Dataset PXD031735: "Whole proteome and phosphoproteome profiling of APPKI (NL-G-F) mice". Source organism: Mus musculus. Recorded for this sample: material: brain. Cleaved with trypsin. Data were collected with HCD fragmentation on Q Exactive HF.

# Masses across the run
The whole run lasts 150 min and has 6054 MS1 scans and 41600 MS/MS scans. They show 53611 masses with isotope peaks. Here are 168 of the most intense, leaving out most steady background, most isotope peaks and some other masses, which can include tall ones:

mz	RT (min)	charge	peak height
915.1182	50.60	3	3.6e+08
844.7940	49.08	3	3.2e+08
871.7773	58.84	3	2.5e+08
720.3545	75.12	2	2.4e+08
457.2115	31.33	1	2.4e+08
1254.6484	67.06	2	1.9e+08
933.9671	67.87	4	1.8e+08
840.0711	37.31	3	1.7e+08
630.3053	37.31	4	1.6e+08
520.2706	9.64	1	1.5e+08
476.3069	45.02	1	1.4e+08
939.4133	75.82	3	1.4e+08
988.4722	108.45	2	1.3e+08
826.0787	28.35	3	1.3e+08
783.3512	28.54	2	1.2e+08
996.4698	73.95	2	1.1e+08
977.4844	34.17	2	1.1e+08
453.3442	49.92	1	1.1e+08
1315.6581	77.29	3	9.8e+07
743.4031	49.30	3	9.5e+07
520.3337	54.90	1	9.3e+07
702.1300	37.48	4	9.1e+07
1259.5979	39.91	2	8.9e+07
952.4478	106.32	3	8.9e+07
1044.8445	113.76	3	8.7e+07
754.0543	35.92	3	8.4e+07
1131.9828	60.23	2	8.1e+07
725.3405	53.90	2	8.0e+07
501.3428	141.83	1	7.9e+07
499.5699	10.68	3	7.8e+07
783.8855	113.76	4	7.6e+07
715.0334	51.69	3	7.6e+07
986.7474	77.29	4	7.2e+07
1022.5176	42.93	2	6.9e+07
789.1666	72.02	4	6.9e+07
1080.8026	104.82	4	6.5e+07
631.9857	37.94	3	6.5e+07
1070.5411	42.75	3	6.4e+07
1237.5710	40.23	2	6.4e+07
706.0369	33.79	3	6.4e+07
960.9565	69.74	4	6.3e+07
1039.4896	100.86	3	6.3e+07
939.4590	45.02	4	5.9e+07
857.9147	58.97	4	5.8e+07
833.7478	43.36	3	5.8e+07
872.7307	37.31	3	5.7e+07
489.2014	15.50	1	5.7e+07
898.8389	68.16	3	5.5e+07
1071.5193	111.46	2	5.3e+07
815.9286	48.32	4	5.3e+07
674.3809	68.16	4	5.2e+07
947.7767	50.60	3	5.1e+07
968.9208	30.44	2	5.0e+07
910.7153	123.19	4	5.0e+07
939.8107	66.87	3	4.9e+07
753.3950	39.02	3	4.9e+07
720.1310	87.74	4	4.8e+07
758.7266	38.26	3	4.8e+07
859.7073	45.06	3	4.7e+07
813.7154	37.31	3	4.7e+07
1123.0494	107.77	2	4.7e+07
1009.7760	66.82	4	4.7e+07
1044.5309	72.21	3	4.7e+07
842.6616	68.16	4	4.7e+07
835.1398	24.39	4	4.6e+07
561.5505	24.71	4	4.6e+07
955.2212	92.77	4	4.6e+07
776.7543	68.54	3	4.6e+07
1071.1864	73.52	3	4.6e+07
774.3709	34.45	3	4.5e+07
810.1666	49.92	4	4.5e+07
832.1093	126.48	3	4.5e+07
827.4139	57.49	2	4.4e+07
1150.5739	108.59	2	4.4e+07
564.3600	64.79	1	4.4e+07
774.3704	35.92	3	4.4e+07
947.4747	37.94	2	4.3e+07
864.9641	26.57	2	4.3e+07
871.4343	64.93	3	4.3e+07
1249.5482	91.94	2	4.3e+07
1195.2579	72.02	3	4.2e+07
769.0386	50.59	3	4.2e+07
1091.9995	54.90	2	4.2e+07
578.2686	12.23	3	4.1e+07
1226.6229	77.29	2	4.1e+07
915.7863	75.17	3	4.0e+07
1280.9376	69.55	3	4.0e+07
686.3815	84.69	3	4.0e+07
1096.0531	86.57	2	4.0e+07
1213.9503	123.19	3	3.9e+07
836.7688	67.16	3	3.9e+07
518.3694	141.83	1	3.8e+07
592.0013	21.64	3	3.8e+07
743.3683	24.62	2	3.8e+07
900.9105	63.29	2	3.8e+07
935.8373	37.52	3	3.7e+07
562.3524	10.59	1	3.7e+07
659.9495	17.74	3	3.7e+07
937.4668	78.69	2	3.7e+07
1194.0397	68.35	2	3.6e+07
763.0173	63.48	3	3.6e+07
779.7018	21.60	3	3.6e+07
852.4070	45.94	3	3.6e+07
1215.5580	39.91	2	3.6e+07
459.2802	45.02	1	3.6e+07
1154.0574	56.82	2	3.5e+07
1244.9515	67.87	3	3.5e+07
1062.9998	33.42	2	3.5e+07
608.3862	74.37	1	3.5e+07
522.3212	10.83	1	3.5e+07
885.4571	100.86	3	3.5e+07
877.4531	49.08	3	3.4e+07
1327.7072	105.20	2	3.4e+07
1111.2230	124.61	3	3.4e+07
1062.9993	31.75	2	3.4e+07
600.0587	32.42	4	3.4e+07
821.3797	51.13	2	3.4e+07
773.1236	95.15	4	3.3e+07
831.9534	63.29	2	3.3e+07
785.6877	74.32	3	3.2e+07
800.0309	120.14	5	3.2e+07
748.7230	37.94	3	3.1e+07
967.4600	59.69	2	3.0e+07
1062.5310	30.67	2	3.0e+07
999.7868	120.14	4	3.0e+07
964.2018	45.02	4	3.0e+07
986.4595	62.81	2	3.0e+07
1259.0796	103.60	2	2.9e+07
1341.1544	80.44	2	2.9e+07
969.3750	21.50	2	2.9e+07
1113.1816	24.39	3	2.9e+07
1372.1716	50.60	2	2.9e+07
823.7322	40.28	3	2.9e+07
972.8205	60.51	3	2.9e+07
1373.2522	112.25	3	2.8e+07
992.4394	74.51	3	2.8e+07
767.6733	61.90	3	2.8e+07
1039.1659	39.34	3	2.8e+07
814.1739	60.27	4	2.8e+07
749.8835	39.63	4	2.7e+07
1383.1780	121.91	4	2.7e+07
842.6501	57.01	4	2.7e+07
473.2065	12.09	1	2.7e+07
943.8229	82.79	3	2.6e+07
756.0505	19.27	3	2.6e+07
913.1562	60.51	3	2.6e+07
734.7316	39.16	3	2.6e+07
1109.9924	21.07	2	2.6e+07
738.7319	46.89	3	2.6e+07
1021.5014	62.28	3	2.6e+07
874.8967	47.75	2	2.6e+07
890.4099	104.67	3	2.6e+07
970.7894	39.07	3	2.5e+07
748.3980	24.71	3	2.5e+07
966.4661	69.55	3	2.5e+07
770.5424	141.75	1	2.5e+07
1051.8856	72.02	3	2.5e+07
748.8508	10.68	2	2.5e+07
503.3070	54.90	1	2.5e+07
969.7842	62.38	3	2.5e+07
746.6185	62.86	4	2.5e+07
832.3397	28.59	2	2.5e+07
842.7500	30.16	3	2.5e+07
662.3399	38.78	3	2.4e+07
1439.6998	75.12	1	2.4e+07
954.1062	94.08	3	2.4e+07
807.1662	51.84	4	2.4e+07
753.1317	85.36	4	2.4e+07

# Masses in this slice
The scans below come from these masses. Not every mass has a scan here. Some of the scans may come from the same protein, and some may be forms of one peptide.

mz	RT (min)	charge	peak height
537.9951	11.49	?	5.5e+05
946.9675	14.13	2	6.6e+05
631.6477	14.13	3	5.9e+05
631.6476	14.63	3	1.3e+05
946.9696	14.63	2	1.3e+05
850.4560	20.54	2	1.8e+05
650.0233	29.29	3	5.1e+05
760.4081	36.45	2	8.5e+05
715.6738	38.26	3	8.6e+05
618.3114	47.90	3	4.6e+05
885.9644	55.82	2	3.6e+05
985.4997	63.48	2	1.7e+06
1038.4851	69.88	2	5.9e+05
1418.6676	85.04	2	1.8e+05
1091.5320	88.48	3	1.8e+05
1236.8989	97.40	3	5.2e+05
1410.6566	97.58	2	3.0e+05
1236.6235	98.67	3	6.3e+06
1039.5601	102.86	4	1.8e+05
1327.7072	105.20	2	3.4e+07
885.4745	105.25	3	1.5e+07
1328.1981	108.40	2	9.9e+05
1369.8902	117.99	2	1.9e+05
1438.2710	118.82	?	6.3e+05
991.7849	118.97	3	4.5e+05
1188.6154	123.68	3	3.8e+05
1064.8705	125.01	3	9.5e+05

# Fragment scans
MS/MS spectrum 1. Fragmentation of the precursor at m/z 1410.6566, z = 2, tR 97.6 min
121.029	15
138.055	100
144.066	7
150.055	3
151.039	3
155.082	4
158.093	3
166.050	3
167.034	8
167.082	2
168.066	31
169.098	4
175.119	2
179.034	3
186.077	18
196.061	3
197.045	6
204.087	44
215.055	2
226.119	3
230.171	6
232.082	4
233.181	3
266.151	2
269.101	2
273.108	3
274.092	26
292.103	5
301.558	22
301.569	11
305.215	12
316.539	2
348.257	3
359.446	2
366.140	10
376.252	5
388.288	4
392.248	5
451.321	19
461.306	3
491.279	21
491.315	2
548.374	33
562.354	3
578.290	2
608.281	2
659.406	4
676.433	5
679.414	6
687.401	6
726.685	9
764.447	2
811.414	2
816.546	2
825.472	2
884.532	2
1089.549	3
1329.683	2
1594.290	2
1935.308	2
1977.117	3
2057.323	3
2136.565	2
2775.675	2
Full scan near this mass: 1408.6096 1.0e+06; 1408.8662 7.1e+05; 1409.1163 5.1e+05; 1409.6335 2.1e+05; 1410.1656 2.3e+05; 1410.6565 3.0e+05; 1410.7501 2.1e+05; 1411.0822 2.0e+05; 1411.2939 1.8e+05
Ions assigned: 305.215 [intact tag] | 392.248 [b1] | 451.321 [y1] | 491.315 [b2] | 548.374 [y2] | 562.354 [b3] | 679.414 [y3] | 1089.549 [b8-H2O]
Peptide: [TMTpro]-SVASNQSEMEYSS[Phospho]LQDMPK[TMTpro] via the M+1 peak (confidence 25%); else [TMTpro]-SVASNQSEMEYS[Phospho]SLQDMPK[TMTpro] via the M+1 peak (confidence 20%); else [TMTpro]-SVASNQS[Phospho]EMEYSSLQDMPK[TMTpro] via the M+1 peak (confidence 10%); else [TMTpro]-SVAS[Phospho]NQSEMEYSSLQDMPK[TMTpro] via the M+1 peak (confidence 5%)
From: Cell cycle and apoptosis regulator protein 2 (Ccar2, Q8VDP4), if the peptide is right

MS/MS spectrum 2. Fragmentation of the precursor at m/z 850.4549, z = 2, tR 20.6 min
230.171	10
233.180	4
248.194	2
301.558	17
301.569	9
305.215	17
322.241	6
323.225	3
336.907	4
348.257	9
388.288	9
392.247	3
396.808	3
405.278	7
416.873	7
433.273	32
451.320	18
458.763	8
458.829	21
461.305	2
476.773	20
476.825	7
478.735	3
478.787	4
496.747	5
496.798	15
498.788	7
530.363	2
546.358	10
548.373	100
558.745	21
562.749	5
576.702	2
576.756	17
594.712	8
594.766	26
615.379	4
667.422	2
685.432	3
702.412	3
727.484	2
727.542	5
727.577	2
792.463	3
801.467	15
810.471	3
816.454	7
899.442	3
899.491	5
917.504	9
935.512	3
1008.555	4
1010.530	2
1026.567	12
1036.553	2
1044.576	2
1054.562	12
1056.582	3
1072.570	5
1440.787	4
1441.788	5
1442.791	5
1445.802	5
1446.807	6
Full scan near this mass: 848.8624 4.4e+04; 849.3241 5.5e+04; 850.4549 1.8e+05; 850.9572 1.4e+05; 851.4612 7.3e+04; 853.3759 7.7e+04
Ions assigned: 305.215 [intact tag] | 405.278 [a1] | 433.273 [b1] | 451.320 [y1] | 530.363 [y2-H2O] | 546.358 [b2] | 548.373 [y2] | 615.379 [b3-H3PO4] | 667.422 [y3-H2O] | 685.432 [y3] | 702.412 [b4-H3PO4] | 801.467 [p-H3PO4++] | 816.454 [b5-H3PO4] | 917.504 [b6-H3PO4] | 1054.562 [b7-H3PO4] | 1056.582 [y7-H3PO4]
Peptide: [TMTpro]-QLS[Phospho]SNTHPK[TMTpro] (confidence 65%); else [TMTpro]-QLSS[Phospho]NTHPK[TMTpro] (confidence 20%); else [TMTpro]-QLSSNT[Phospho]HPK[TMTpro] (confidence 15%)
From: Adenylate cyclase type 9 (Adcy9, P51830)

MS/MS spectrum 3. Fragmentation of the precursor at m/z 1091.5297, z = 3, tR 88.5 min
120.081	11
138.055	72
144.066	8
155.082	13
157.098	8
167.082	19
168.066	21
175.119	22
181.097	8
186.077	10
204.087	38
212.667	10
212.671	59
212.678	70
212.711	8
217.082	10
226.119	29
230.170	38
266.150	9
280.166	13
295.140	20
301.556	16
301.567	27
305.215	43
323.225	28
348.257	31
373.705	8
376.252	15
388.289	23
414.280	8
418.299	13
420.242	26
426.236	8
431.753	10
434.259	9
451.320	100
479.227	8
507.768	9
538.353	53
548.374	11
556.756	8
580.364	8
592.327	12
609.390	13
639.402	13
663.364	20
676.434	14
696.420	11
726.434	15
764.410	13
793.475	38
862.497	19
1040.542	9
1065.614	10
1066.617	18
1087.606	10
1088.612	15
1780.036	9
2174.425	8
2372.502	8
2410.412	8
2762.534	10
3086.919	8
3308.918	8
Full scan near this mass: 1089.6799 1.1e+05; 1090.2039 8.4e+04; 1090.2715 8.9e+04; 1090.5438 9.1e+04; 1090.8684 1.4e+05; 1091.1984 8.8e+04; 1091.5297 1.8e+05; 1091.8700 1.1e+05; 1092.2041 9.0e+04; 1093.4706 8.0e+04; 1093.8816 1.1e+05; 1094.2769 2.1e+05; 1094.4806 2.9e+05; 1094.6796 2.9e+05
Ions assigned: nothing assigned
Peptide: not identified

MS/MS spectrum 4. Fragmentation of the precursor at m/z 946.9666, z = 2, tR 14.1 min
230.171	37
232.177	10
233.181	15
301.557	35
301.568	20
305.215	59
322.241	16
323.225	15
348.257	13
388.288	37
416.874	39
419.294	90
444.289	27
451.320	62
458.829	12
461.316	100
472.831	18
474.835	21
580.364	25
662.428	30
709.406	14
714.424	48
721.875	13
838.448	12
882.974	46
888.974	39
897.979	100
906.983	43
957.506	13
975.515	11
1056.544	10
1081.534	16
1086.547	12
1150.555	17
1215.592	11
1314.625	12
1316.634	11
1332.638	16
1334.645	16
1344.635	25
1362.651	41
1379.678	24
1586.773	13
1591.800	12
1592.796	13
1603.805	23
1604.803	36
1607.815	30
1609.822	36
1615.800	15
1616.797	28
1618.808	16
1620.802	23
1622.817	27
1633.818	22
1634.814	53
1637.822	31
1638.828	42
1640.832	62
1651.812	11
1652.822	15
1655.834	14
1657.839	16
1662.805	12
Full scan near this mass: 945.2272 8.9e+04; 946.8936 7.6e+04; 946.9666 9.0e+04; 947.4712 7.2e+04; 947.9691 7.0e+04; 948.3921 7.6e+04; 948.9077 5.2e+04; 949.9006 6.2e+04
Ions assigned: 305.215 [intact tag] | 451.320 [y1] | 461.316 [b1] | 580.364 [y2] | 709.406 [y3] | 714.424 [b4-H3PO4] | 838.448 [y4] | 897.979 [p-H3PO4++] | 957.506 [b7-H3PO4] | 1081.534 [y7] | 1086.547 [b8-H3PO4] | 1150.555 [y8-H3PO4] | 1215.592 [b9-H3PO4] | 1334.645 [y10-H3PO4] | 1344.635 [b10-H3PO4]
Peptide: [TMTpro]-RPSS[Phospho]GGEEEEK[TMTpro] (confidence 95%); else [TMTpro]-RPS[Phospho]SGGEEEEK[TMTpro] (confidence 5%)
From: Cell cycle and apoptosis regulator protein 2 (Ccar2, Q8VDP4)

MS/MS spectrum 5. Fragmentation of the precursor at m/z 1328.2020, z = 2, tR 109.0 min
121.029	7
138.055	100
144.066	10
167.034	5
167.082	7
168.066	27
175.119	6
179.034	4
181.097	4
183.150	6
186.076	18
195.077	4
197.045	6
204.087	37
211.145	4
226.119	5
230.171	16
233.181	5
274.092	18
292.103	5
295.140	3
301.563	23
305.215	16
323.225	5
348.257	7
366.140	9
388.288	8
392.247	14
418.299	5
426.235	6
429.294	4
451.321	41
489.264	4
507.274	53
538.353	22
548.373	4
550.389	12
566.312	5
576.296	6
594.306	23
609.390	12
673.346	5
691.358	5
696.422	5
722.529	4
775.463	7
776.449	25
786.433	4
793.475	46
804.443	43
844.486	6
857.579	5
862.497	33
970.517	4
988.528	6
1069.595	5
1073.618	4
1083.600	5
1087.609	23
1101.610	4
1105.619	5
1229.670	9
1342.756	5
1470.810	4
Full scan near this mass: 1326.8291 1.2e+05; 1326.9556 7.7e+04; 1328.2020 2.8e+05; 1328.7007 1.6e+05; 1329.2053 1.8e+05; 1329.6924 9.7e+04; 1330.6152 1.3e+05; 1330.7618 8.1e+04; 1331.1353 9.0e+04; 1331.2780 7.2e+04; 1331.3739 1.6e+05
Ions assigned: 305.215 [intact tag] | 392.247 [b1] | 426.235 [internal-PSIQ] | 451.321 [y1] | 489.264 [b2-H2O] | 507.274 [b2] | 538.353 [y2] | 576.296 [b3-H3PO4] | 609.390 [y3] | 673.346 [b4-H3PO4] | 696.422 [y4] | 775.463 [y5-H2O] | 776.449 [y5-NH3] | 786.433 [b5-H3PO4] | 793.475 [y5] | 862.497 [y6-H2O] | 970.517 [b7-H3PO4] | 1083.600 [b8-H3PO4] | 1087.609 [y8-H2O] | 1105.619 [y8]
Peptide: [TMTpro]-SN[Deamidated]S[Phospho]PLPSIQLQPQSPSASK[TMTpro] (confidence 85%)
From: Protocadherin 1 (Pcdh1, F7BJK1)

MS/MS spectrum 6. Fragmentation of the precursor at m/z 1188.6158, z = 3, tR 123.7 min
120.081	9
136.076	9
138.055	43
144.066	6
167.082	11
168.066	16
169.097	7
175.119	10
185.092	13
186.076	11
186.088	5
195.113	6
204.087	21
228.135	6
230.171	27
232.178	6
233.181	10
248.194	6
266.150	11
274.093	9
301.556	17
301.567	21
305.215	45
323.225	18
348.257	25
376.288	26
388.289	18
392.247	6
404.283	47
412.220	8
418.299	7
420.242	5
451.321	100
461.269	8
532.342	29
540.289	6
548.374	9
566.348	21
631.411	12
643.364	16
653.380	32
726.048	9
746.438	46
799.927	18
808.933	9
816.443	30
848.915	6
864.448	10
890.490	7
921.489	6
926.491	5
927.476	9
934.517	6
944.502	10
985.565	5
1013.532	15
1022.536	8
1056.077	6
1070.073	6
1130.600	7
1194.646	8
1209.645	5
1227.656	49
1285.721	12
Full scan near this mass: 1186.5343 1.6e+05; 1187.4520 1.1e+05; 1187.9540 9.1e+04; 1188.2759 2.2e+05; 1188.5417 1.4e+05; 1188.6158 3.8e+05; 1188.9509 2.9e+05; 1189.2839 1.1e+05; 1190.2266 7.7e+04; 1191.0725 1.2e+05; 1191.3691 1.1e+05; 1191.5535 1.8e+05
Ions assigned: 136.076 [Imm-Y] | 167.082 [internal-PS-H2O] | 185.092 [internal-PS] | 186.088 [internal-AN] | 228.135 [internal-QV] | 305.215 [intact tag] | 376.288 [a1] | 404.283 [b1] | 412.220 [internal-PSVQ] | 451.321 [y1] | 532.342 [b2] | 566.348 [y2] | 631.411 [b3] | 643.364 [b10-H3PO4++] | 653.380 [y3] | 746.438 [b4] | 799.927 [b13-H3PO4++] | 816.443 [y4] | 848.915 [b13++] | 864.448 [b14-H3PO4++] | 890.490 [b6] | 926.491 [y5-H2O] | 927.476 [y5-NH3] | 944.502 [y5] | 985.565 [b7-H2O] | 1013.532 [b17-H3PO4++] | 1070.073 [b18-H3PO4++] | 1130.600 [y7] | 1209.645 [y8-H2O] | 1227.656 [y8] | 1285.721 [b10-H3PO4]
Peptide: [TMTpro]-VQVDGSIGRS[Phospho]PTDEIANLVPSVQYSDK[TMTpro] via the M+1 peak (confidence 95%)
From: Adenylate cyclase type 9 (Adcy9, P51830)

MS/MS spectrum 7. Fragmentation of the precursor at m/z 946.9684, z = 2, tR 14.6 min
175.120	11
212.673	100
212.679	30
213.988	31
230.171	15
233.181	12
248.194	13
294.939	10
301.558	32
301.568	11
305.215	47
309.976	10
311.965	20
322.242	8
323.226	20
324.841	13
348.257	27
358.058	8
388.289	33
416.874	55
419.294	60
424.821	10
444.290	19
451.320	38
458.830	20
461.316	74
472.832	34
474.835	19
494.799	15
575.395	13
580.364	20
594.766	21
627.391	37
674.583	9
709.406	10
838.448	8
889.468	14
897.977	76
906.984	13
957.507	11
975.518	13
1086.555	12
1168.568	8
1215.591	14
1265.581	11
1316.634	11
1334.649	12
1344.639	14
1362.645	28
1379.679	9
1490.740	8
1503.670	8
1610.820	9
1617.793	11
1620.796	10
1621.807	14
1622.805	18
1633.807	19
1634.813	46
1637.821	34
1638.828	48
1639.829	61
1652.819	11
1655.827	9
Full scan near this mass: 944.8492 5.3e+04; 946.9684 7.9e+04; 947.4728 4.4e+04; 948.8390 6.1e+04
The same precursor as scan 4. A modification may sit on another residue here, which would move the fragments between the two sites. Recurring here: that scan's b1, y1, y2, y3 and y4.
Ions assigned: 305.215 [intact tag] | 451.320 [y1] | 461.316 [b1] | 580.364 [y2] | 627.391 [b3-H3PO4] | 709.406 [y3] | 838.448 [y4] | 897.977 [p-H3PO4++] | 957.507 [b7-H3PO4] | 1086.555 [b8-H3PO4] | 1168.568 [y8] | 1215.591 [b9-H3PO4] | 1334.649 [y10-H3PO4] | 1344.639 [b10-H3PO4]
Peptide: [TMTpro]-RPS[Phospho]SGGEEEEK[TMTpro] (confidence 98%)
From: Cell cycle and apoptosis regulator protein 2 (Ccar2, Q8VDP4)

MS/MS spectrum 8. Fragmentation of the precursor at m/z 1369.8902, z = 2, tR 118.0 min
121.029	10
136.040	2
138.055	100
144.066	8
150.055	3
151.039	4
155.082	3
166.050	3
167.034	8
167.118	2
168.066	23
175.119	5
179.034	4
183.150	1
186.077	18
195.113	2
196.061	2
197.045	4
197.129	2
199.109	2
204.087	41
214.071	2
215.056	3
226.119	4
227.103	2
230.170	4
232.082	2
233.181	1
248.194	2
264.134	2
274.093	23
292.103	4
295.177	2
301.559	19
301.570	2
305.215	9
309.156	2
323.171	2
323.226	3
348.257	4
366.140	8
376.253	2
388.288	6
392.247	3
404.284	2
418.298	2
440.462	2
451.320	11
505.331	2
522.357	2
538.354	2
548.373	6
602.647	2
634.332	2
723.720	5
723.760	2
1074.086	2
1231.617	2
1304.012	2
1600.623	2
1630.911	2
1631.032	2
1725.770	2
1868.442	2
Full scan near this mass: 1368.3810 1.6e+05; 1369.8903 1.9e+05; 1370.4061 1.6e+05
Ions assigned: nothing assigned
Peptide: no confident match

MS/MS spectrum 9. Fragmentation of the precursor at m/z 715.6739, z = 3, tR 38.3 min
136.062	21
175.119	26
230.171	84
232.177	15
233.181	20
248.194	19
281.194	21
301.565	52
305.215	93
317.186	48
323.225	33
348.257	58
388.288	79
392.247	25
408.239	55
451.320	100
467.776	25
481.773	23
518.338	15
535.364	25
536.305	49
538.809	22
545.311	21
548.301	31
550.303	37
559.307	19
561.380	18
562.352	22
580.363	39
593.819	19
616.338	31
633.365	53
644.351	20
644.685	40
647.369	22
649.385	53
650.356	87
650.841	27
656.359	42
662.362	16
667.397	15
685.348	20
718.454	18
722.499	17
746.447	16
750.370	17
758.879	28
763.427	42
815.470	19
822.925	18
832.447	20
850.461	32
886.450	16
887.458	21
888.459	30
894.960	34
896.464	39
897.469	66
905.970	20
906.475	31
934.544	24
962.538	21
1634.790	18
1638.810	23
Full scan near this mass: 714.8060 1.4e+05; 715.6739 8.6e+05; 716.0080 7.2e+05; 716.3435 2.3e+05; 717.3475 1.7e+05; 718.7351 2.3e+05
Ions assigned: 305.215 [intact tag] | 317.186 [b3++] | 408.239 [b5-H3PO4++] | 451.320 [y1] | 481.773 [b6-H3PO4++] | 518.338 [b2] | 550.303 [b7-H3PO4++] | 562.352 [y2-H2O] | 580.363 [y2] | 593.819 [b8-H3PO4++] | 616.338 [b3-NH3] | 633.365 [b3] | 649.385 [y3-H3PO4] | 650.841 [b9-H3PO4++] | 718.454 [a4] | 746.447 [b4] | 763.427 [y4-H3PO4] | 815.470 [b5-H3PO4] | 850.461 [y5-H3PO4] | 962.538 [b6-H3PO4]
Peptide: [TMTpro]-GRDLS[Phospho]FHSNS[Phospho]EK[TMTpro] (confidence 99%)
From: Immunoglobulin-like domain-containing receptor 2 (Ildr2, B5TVM2)

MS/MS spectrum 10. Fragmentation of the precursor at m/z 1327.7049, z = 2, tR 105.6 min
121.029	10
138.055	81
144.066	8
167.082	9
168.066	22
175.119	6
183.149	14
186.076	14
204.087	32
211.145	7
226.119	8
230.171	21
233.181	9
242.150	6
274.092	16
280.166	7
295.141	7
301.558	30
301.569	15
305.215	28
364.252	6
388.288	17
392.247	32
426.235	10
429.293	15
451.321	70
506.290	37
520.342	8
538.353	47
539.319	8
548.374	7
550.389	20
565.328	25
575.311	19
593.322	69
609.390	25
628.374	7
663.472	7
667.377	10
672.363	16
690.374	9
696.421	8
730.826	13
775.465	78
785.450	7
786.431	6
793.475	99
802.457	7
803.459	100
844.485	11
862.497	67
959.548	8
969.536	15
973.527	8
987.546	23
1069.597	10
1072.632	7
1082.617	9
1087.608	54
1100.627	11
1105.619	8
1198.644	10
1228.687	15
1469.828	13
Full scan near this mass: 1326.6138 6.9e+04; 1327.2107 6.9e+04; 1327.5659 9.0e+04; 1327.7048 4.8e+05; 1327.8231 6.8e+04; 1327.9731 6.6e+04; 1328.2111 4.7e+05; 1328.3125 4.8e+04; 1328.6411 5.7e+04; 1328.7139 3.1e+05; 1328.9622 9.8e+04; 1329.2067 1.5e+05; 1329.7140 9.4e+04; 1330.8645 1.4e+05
Compared with scan 5, the neutral mass is about 0.99 Da lighter. Shared peaks include scan 5's b1, y1, y2, y3, y4 and y5. Moved by the same mass: scan 5's b2 to 506.290.
Ions assigned: 183.149 [internal-PL-CO] | 211.145 [internal-PL] | 226.119 [internal-QP] | 242.150 [internal-IQ] | 305.215 [intact tag] | 364.252 [a1] | 392.247 [b1] | 426.235 [internal-PSIQ] | 451.321 [y1] | 506.290 [b2] | 520.342 [y2-H2O] | 538.353 [y2] | 539.319 [internal-PSIQL] | 565.328 [a3] | 575.311 [b3-H2O] | 593.322 [b3] | 609.390 [y3] | 667.377 [internal-PSIQLQ] | 672.363 [b4-H2O] | 690.374 [b4] | 696.421 [y4] | 775.465 [y5-H2O] | 785.450 [b5-H2O] | 786.431 [b5-NH3] | 793.475 [y5] | 803.459 [b5] | 862.497 [y6-H3PO4] | 959.548 [a7] | 969.536 [b7-H2O] | 987.546 [b7] | 1072.632 [a8] | 1082.617 [b8-H2O] | 1087.608 [y8-H3PO4] | 1100.627 [b8] | 1228.687 [b9] | 1469.828 [b11]
Peptide: [TMTpro]-SNSPLPSIQLQPQS[Phospho]PSASK[TMTpro] (confidence 99%)
From: Protocadherin 1 (Pcdh1, F7BJK1)

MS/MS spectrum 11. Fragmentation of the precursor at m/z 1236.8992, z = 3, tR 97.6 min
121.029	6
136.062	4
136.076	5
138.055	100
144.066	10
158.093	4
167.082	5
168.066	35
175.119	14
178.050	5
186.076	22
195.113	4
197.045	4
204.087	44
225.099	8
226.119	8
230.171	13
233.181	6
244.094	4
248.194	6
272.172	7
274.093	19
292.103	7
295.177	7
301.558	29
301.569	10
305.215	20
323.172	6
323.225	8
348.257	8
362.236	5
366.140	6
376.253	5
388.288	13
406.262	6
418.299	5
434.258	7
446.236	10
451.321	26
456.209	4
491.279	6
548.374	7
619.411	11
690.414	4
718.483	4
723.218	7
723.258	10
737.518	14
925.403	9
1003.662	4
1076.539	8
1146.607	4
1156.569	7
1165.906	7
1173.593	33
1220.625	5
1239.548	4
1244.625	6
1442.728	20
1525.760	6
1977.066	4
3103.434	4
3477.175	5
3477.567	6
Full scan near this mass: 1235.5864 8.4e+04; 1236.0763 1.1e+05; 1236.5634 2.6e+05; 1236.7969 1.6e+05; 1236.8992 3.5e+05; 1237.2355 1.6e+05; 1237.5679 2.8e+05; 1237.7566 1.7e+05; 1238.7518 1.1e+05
Ions assigned: 136.076 [Imm-Y] | 158.093 [y1-NH3] | 167.082 [b2-H2O] | 175.119 [y1] | 272.172 [y2] | 446.236 [y4] | 456.209 [b5] | 925.403 [b9-H3PO4] | 1076.539 [y9] | 1156.569 [y10-NH3] | 1173.593 [y10] | 1244.625 [y11] | 1442.728 [y13] | 1525.760 [y14-H3PO4]
Peptide: [Acetyl]-AADGVDERS[Phospho]PLLSASHSGNVT[Phospho]PTAPPYLQESSPR (confidence 60%); else [Acetyl]-AADGVDERS[Phospho]PLLSASHS[Phospho]GNVTPTAPPYLQESSPR (confidence 5%); else [Acetyl]-AADGVDERS[Phospho]PLLS[Phospho]ASHSGNVTPTAPPYLQESSPR (confidence 5%); else [Acetyl]-AADGVDERS[Phospho]PLLSAS[Phospho]HSGNVTPTAPPYLQESSPR (confidence 5%)
From: Type 2 phosphatidylinositol 4,5-bisphosphate 4-phosphatase (Pip4p2, Q9CZX7), if the peptide is right

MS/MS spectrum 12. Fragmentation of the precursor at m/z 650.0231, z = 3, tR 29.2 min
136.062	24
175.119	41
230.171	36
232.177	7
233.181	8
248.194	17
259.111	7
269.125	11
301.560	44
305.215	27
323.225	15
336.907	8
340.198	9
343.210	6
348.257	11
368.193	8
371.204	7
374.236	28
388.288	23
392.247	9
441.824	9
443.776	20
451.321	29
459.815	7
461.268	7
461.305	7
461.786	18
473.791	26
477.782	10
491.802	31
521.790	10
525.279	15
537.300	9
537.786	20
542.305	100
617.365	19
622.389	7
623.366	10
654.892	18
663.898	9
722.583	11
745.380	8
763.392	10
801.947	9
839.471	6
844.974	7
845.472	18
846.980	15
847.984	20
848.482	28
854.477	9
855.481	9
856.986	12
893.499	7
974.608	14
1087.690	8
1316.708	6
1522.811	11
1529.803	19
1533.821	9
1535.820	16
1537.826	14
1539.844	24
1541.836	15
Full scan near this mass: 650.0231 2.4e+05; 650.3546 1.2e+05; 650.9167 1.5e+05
Ions assigned: 175.119 [y1] | 269.125 [internal-PGN] | 305.215 [intact tag] | 368.193 [internal-PGNV] | 371.204 [y3-NH3] | 392.247 [b1] | 461.268 [b2-H3PO4] | 525.279 [y5-NH3] | 542.305 [y5] | 617.365 [p-H3PO4+++] | 654.892 [b7-H3PO4++] | 763.392 [b5-H3PO4] | 974.608 [y6] | 1087.690 [y7]
Peptide: [TMTpro]-SS[Phospho]SQSIK[TMTpro]PGNVR (confidence 50%); else [TMTpro]-SSS[Phospho]QSIK[TMTpro]PGNVR (confidence 25%); else [TMTpro]-SSSQS[Phospho]IK[TMTpro]PGNVR (confidence 15%); else [TMTpro]-S[Phospho]SSQSIK[TMTpro]PGNVR (confidence 10%)
From: Rho guanine nucleotide exchange factor 11 (Arhgef11, Q68FM7)

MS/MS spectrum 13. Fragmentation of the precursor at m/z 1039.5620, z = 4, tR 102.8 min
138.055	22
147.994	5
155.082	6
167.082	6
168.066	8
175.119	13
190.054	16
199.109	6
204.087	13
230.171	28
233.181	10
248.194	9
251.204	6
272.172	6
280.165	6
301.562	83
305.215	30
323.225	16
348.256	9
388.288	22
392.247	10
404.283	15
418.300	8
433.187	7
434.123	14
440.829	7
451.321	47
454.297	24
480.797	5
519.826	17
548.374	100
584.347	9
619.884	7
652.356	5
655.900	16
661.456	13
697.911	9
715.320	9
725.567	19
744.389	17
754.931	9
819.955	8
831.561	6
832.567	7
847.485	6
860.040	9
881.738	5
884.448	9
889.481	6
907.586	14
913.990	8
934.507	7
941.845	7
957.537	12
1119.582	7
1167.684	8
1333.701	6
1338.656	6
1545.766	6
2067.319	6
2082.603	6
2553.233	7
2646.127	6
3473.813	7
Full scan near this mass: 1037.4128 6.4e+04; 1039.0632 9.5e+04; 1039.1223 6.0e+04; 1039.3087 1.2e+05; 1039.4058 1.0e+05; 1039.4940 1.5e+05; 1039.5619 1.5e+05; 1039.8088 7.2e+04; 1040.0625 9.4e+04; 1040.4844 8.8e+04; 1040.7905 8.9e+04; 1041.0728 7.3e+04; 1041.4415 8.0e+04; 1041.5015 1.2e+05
Ions assigned: 305.215 [intact tag] | 404.283 [b1] | 451.321 [y1] | 519.826 [b4++] | 548.374 [y2] | 584.347 [b5++] | 661.456 [y3] | 697.911 [b7++] | 754.931 [b8++] | 831.561 [y5] | 832.567 [y5 M+1] | 889.481 [b11-H3PO4++] | 1167.684 [b5]
Peptide: [TMTpro]-VSK[TMTpro]DEVQNEGT[Phospho]AAESDSPLK[TMTpro]EDGLLPK[TMTpro] via the M+2 peak (confidence 65%); else [TMTpro]-VSK[TMTpro]DEVQNEGTAAESDS[Phospho]PLK[TMTpro]EDGLLPK[TMTpro] via the M+2 peak (confidence 15%); else [TMTpro]-VSK[TMTpro]DEVQNEGTAAES[Phospho]DSPLK[TMTpro]EDGLLPK[TMTpro] via the M+2 peak (confidence 5%)
From: Cell cycle and apoptosis regulator protein 2 (Ccar2, Q8VDP4)

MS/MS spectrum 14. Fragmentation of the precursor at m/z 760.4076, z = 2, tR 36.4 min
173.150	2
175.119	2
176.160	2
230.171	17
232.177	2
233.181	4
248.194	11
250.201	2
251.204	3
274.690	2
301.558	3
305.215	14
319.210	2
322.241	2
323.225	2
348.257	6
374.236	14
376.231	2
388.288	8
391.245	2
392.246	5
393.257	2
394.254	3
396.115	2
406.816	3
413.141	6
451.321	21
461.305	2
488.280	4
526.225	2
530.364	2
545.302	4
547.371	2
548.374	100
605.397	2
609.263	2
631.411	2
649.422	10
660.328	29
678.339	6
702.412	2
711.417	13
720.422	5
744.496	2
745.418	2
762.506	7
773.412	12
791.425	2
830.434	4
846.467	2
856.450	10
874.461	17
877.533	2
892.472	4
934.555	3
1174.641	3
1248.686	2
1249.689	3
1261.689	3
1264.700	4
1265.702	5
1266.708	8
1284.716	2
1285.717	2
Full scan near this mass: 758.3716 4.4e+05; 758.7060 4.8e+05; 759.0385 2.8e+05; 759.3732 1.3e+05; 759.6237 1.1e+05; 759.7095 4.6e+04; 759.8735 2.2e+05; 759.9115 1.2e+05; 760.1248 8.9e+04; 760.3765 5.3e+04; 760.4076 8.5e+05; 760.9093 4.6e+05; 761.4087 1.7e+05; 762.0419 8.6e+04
Ions assigned: 305.215 [intact tag] | 451.321 [y1] | 488.280 [b2-H3PO4] | 530.364 [y2-H2O] | 545.302 [b3-H3PO4] | 548.374 [y2] | 631.411 [y3-H2O] | 649.422 [y3] | 660.328 [b4-H3PO4] | 711.417 [p-H3PO4++] | 744.496 [y4-H2O] | 762.506 [y4] | 773.412 [b5-H3PO4] | 874.461 [b6-H3PO4] | 877.533 [y5] | 934.555 [y6]
Peptide: [TMTpro]-S[Phospho]NGDLTPK[TMTpro] (confidence 99%)
From: MARCKS-related protein (Marcksl1, P28667)

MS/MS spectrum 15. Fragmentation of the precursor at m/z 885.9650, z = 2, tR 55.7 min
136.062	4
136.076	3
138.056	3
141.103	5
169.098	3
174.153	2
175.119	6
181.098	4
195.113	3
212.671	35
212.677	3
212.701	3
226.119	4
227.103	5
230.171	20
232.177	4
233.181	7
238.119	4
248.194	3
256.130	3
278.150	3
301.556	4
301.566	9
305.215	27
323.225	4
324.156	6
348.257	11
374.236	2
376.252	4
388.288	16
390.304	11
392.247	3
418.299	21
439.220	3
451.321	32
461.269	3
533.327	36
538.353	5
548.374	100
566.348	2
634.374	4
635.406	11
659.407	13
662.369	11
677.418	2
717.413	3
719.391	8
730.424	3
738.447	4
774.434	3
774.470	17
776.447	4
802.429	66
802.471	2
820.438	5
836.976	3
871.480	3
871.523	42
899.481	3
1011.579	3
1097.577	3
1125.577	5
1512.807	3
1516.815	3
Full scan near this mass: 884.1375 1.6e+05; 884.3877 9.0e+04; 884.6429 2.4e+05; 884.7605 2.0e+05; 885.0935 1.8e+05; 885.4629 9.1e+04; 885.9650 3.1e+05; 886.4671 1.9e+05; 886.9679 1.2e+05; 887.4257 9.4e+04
Ions assigned: 195.113 [internal-PP] | 227.103 [internal-PE] | 305.215 [intact tag] | 324.156 [internal-PPE] | 390.304 [a1] | 418.299 [b1] | 451.321 [y1] | 533.327 [b2] | 548.374 [y2] | 634.374 [a3] | 659.407 [y3-H2O] | 662.369 [b3] | 677.418 [y3] | 719.391 [b4] | 774.470 [y4] | 802.429 [b5-H3PO4] | 836.976 [p-H3PO4++] | 871.523 [y5] | 899.481 [b6-H3PO4] | 1011.579 [y7-H3PO4] | 1125.577 [b8-H3PO4]
Peptide: [TMTpro]-LDEGT[Phospho]PPEPK[TMTpro] (confidence 99%)
From: Talin 2 (Tln2, A0A1L1SQ51)

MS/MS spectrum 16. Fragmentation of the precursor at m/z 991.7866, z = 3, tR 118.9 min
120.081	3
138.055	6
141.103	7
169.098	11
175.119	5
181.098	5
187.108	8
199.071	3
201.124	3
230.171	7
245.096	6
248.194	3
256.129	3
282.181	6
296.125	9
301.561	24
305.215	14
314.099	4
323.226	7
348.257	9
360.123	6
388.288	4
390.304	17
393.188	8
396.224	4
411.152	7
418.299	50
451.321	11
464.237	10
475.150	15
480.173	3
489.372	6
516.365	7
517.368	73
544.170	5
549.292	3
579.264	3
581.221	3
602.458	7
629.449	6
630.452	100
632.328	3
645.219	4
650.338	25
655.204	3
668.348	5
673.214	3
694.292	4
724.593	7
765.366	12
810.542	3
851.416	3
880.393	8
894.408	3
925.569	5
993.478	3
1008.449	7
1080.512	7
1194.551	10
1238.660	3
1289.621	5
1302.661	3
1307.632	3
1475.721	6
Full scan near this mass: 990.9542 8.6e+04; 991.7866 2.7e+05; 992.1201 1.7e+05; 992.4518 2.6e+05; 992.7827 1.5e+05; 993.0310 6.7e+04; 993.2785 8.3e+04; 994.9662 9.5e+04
Ions assigned: 169.098 [y2-H2O] | 187.108 [y2] | 201.124 [internal-SL] | 245.096 [internal-PM[Oxidation]] | 256.129 [y3-H3PO4] | 282.181 [internal-PAL] | 305.215 [intact tag] | 360.123 [internal-PM[Oxidation]D] | 390.304 [a1] | 393.188 [y4-H3PO4] | 396.224 [internal-PALN] | 418.299 [b1] | 475.150 [internal-PM[Oxidation]DD] | 489.372 [a2] | 517.368 [b2] | 549.292 [y5-H3PO4] | 581.221 [y10-NH3++] | 602.458 [a3] | 630.452 [b3] | 650.338 [y6-H3PO4] | 694.292 [y12-H2O++] | 765.366 [y7-H3PO4] | 810.542 [b5-CH4SO] | 880.393 [y8-H3PO4] | 925.569 [b6-CH4SO] | 993.478 [y9-H3PO4] | 1080.512 [y10-H3PO4] | 1194.551 [y11-H3PO4] | 1302.661 [b9-H3PO4] | 1307.632 [y12-H3PO4] | 1475.721 [y14-H3PO4]
Peptide: [TMTpro]-LVLPM[Oxidation]DDS[Phospho]EPALNSLDDTRHS[Phospho]PA (confidence 98%)
From: Sodium/hydrogen exchanger 6 (Slc9a6, A1L3P4)

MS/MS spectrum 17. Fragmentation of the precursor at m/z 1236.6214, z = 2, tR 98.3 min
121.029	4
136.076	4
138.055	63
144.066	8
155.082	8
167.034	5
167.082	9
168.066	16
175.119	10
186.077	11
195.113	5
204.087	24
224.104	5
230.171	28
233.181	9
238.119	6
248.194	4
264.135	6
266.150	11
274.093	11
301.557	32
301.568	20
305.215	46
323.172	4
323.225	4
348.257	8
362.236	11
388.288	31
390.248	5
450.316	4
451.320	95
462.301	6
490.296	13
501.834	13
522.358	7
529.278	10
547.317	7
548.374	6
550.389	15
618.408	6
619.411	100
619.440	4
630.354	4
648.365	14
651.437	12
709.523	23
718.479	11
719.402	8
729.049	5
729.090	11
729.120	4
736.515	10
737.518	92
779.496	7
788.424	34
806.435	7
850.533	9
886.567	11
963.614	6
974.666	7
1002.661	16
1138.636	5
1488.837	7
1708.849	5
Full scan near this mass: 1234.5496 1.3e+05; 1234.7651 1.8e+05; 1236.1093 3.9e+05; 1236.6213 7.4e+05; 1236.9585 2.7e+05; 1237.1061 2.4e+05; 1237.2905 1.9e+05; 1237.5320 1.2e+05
Ions assigned: 305.215 [intact tag] | 362.236 [b1] | 451.320 [y1] | 462.301 [a2] | 490.296 [b2] | 547.317 [b3] | 550.389 [y2] | 630.354 [b4-H2O] | 648.365 [b4] | 651.437 [y3] | 719.402 [b5] | 779.496 [y4] | 788.424 [b6-H2O] | 806.435 [b6] | 850.533 [y5] | 963.614 [y6]
Peptide: [TMTpro]-GQGTASPGS[Phospho]VS[Phospho]DLAQTVK[TMTpro] via the M+1 peak (confidence 45%); else [TMTpro]-GQGTAS[Phospho]PGS[Phospho]VSDLAQTVK[TMTpro] via the M+1 peak (confidence 20%); else [TMTpro]-GQGTAS[Phospho]PGSVS[Phospho]DLAQTVK[TMTpro] via the M+1 peak (confidence 20%)
From: Adenylate cyclase type 9 (Adcy9, P51830)

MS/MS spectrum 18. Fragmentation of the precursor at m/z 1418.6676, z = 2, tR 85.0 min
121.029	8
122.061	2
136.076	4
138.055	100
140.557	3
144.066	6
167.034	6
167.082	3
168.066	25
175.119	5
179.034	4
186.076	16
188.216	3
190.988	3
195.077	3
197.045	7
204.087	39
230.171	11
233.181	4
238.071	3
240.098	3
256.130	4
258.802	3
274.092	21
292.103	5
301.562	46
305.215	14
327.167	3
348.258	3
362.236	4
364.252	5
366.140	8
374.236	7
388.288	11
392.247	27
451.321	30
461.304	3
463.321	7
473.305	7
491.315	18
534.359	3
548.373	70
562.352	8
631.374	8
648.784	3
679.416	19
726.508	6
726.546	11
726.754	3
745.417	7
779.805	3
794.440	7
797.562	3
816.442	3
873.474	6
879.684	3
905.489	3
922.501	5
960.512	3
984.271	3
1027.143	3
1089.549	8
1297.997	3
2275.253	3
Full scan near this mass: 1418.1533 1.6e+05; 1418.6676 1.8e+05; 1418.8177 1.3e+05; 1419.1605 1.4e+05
Ions assigned: 136.076 [Imm-Y] | 305.215 [intact tag] | 364.252 [a1] | 392.247 [b1] | 451.321 [y1] | 463.321 [a2] | 473.305 [b2-H2O] | 491.315 [b2] | 534.359 [a3] | 548.373 [y2] | 562.352 [b3] | 631.374 [b4-H3PO4] | 679.416 [y3] | 745.417 [b5-H3PO4] | 794.440 [y4] | 873.474 [b6-H3PO4] | 922.501 [y5] | 960.512 [b7-H3PO4] | 1089.549 [b8-H3PO4]
Peptide: [TMTpro]-SVAS[Phospho]NQSEM[Oxidation]EYSSLQDMPK[TMTpro] via the M+1 peak (confidence 90%)
From: Cell cycle and apoptosis regulator protein 2 (Ccar2, Q8VDP4)

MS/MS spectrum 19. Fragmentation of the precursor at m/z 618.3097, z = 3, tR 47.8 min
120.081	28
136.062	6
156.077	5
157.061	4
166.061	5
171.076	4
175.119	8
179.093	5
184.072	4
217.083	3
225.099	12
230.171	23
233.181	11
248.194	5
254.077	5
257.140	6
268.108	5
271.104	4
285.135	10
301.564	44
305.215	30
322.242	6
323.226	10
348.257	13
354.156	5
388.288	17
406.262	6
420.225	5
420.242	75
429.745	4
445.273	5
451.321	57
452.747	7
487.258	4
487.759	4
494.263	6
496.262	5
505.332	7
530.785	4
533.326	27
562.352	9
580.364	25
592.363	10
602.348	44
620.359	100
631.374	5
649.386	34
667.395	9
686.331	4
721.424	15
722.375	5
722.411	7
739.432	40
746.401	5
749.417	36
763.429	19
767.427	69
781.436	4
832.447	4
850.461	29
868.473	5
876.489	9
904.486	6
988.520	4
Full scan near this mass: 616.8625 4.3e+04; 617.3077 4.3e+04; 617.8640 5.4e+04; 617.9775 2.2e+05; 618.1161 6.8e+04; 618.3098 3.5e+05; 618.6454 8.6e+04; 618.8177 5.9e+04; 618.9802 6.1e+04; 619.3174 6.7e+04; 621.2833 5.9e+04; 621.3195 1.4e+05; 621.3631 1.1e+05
Ions assigned: 120.081 [Imm-F] | 217.083 [internal-SE] | 257.140 [internal-FH-CO] | 285.135 [internal-FH] | 305.215 [intact tag] | 420.242 [b1] | 451.321 [y1] | 452.747 [b5++] | 487.258 [b6-H3PO4++] | 487.759 [b6-H3PO4++ M+1] | 494.263 [y6-H3PO4++] | 505.332 [a2] | 533.326 [b2] | 562.352 [y2-H2O] | 580.364 [y2] | 592.363 [a3] | 602.348 [b3-H2O] | 620.359 [b3] | 649.386 [y3-H2O] | 667.395 [y3] | 739.432 [a4] | 749.417 [b4-H2O] | 763.429 [y4-H2O] | 767.427 [b4] | 781.436 [y4] | 850.461 [y5-H3PO4] | 876.489 [a5] | 904.486 [b5]
Peptide: [TMTpro]-DLSFHS[Phospho]NSEK[TMTpro] via the M+1 peak (confidence 75%); else [TMTpro]-DLSFHSNS[Phospho]EK[TMTpro] via the M+1 peak (confidence 25%)
From: Immunoglobulin-like domain-containing receptor 2 (Ildr2, B5TVM2)

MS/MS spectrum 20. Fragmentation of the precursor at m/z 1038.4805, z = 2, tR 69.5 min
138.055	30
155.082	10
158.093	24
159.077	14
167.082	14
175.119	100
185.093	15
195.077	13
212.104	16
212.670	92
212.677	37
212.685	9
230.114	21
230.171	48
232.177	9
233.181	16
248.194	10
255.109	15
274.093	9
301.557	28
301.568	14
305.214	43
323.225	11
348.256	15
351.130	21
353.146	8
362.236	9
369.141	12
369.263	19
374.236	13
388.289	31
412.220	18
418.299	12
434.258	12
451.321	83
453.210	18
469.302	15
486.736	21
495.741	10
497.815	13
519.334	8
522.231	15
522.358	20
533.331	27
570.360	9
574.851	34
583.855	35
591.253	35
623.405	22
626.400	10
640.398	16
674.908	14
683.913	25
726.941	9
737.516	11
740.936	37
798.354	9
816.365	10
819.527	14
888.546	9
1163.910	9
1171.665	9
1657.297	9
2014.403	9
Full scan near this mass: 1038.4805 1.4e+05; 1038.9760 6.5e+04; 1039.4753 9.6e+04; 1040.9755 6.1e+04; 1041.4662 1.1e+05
Ions assigned: nothing assigned
Peptide: unidentified

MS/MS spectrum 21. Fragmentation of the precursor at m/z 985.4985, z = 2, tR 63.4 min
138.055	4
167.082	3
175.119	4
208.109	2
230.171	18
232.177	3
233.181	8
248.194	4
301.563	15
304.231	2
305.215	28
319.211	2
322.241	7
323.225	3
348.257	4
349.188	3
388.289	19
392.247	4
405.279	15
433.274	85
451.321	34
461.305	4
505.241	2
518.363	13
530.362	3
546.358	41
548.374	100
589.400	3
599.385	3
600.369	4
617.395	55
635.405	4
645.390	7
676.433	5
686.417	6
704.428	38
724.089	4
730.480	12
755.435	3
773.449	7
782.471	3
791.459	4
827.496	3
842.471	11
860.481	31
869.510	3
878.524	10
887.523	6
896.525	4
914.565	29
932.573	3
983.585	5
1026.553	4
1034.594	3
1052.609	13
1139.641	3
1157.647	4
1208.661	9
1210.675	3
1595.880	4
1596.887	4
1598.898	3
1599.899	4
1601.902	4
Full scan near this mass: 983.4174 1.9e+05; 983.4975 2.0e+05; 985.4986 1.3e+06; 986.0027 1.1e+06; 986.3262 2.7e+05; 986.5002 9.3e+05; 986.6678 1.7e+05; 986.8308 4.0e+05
Ions assigned: 305.215 [intact tag] | 405.279 [a1] | 433.274 [b1] | 451.321 [y1] | 518.363 [a2] | 530.362 [y2-H2O] | 546.358 [b2] | 548.374 [y2] | 589.400 [a3] | 599.385 [b3-H2O] | 600.369 [b3-NH3] | 617.395 [b3] | 676.433 [a4] | 686.417 [b4-H2O] | 704.428 [b4] | 730.480 [y4-H3PO4] | 773.449 [b5-H2O] | 791.459 [b5] | 860.481 [b6-H3PO4] | 914.565 [y6-H3PO4] | 1157.647 [b9-H3PO4]
Peptide: [TMTpro]-QIASSS[Phospho]PSLS[Phospho]PK[TMTpro] (confidence 90%); else [TMTpro]-QIASSS[Phospho]PS[Phospho]LSPK[TMTpro] (confidence 5%)
From: Protein TANC1 (Tanc1, Q0VGY8)

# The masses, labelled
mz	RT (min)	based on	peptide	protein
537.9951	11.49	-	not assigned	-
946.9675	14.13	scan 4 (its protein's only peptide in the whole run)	[TMTpro]-RPSS[Phospho]GGEEEEK[TMTpro] (site uncertain)	Ccar2 (rests on one peptide)
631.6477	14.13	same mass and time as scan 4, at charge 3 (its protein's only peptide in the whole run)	[TMTpro]-RPSS[Phospho]GGEEEEK[TMTpro] (site uncertain)	Ccar2 (rests on one peptide)
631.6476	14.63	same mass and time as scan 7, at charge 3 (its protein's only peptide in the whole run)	[TMTpro]-RPS[Phospho]SGGEEEEK[TMTpro]	Ccar2 (rests on one peptide)
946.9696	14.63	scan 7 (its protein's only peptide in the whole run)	[TMTpro]-RPS[Phospho]SGGEEEEK[TMTpro]	Ccar2 (rests on one peptide)
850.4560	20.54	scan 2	[TMTpro]-QLS[Phospho]SNTHPK[TMTpro] (site uncertain)	Adcy9
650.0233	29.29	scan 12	[TMTpro]-SS[Phospho]SQSIK[TMTpro]PGNVR (site uncertain)	Arhgef11
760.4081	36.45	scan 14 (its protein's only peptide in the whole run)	[TMTpro]-S[Phospho]NGDLTPK[TMTpro]	Marcksl1 (rests on one peptide)
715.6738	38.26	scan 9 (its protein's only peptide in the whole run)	[TMTpro]-GRDLS[Phospho]FHSNS[Phospho]EK[TMTpro]	Ildr2 (rests on one peptide)
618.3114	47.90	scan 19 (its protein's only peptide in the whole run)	[TMTpro]-DLSFHS[Phospho]NSEK[TMTpro] via the M+1 peak (site uncertain)	Ildr2 (rests on one peptide)
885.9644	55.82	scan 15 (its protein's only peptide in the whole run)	[TMTpro]-LDEGT[Phospho]PPEPK[TMTpro]	Tln2 (rests on one peptide)
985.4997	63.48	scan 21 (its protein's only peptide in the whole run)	[TMTpro]-QIASSS[Phospho]PSLS[Phospho]PK[TMTpro] (site uncertain)	Tanc1 (rests on one peptide)
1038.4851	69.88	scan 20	not assigned	-
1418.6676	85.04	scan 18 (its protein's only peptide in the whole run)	[TMTpro]-SVAS[Phospho]NQSEM[Oxidation]EYSSLQDMPK[TMTpro] via the M+1 peak	Ccar2 (rests on one peptide)
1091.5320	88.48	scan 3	not assigned	-
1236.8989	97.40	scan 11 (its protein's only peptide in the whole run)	[Acetyl]-AADGVDERS[Phospho]PLLSASHSGNVT[Phospho]PTAPPYLQESSPR (uncertain)	Pip4p2, if the peptide is right (rests on one peptide)
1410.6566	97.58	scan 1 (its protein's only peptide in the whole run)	[TMTpro]-SVASNQSEMEYSS[Phospho]LQDMPK[TMTpro] via the M+1 peak (only a guess)	Ccar2, if the peptide is right (rests on one peptide)
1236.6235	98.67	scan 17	[TMTpro]-GQGTASPGS[Phospho]VS[Phospho]DLAQTVK[TMTpro] via the M+1 peak (site uncertain)	Adcy9
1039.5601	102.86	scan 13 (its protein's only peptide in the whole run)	[TMTpro]-VSK[TMTpro]DEVQNEGT[Phospho]AAESDSPLK[TMTpro]EDGLLPK[TMTpro] via the M+2 peak (site uncertain)	Ccar2 (rests on one peptide)
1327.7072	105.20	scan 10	[TMTpro]-SNSPLPSIQLQPQS[Phospho]PSASK[TMTpro]	Pcdh1
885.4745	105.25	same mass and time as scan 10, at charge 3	[TMTpro]-SNSPLPSIQLQPQS[Phospho]PSASK[TMTpro]	Pcdh1
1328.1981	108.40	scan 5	[TMTpro]-SN[Deamidated]S[Phospho]PLPSIQLQPQSPSASK[TMTpro]	Pcdh1
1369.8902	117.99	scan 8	not assigned	-
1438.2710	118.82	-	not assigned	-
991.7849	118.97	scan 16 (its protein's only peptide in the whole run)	[TMTpro]-LVLPM[Oxidation]DDS[Phospho]EPALNSLDDTRHS[Phospho]PA	Slc9a6 (rests on one peptide)
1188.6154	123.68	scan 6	[TMTpro]-VQVDGSIGRS[Phospho]PTDEIANLVPSVQYSDK[TMTpro] via the M+1 peak	Adcy9
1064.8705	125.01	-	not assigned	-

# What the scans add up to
- Scans 2, 6 and 17: 3 peptides of Adenylate cyclase type 9 (Adcy9, P51830). These scans cover residues 36-44, 605-622 and 1264-1290 of its 1353 residues.
- Scans 4, 7, 13 and 18: 3 peptides of Cell cycle and apoptosis regulator protein 2 (Ccar2, Q8VDP4). These scans cover residues 596-633 and 674-692 of its 922 residues. Scan 1 may belong here too.
- Scans 9 and 19: 2 peptides of Immunoglobulin-like domain-containing receptor 2 (Ildr2, B5TVM2). These scans cover residues 629-640 of its 661 residues.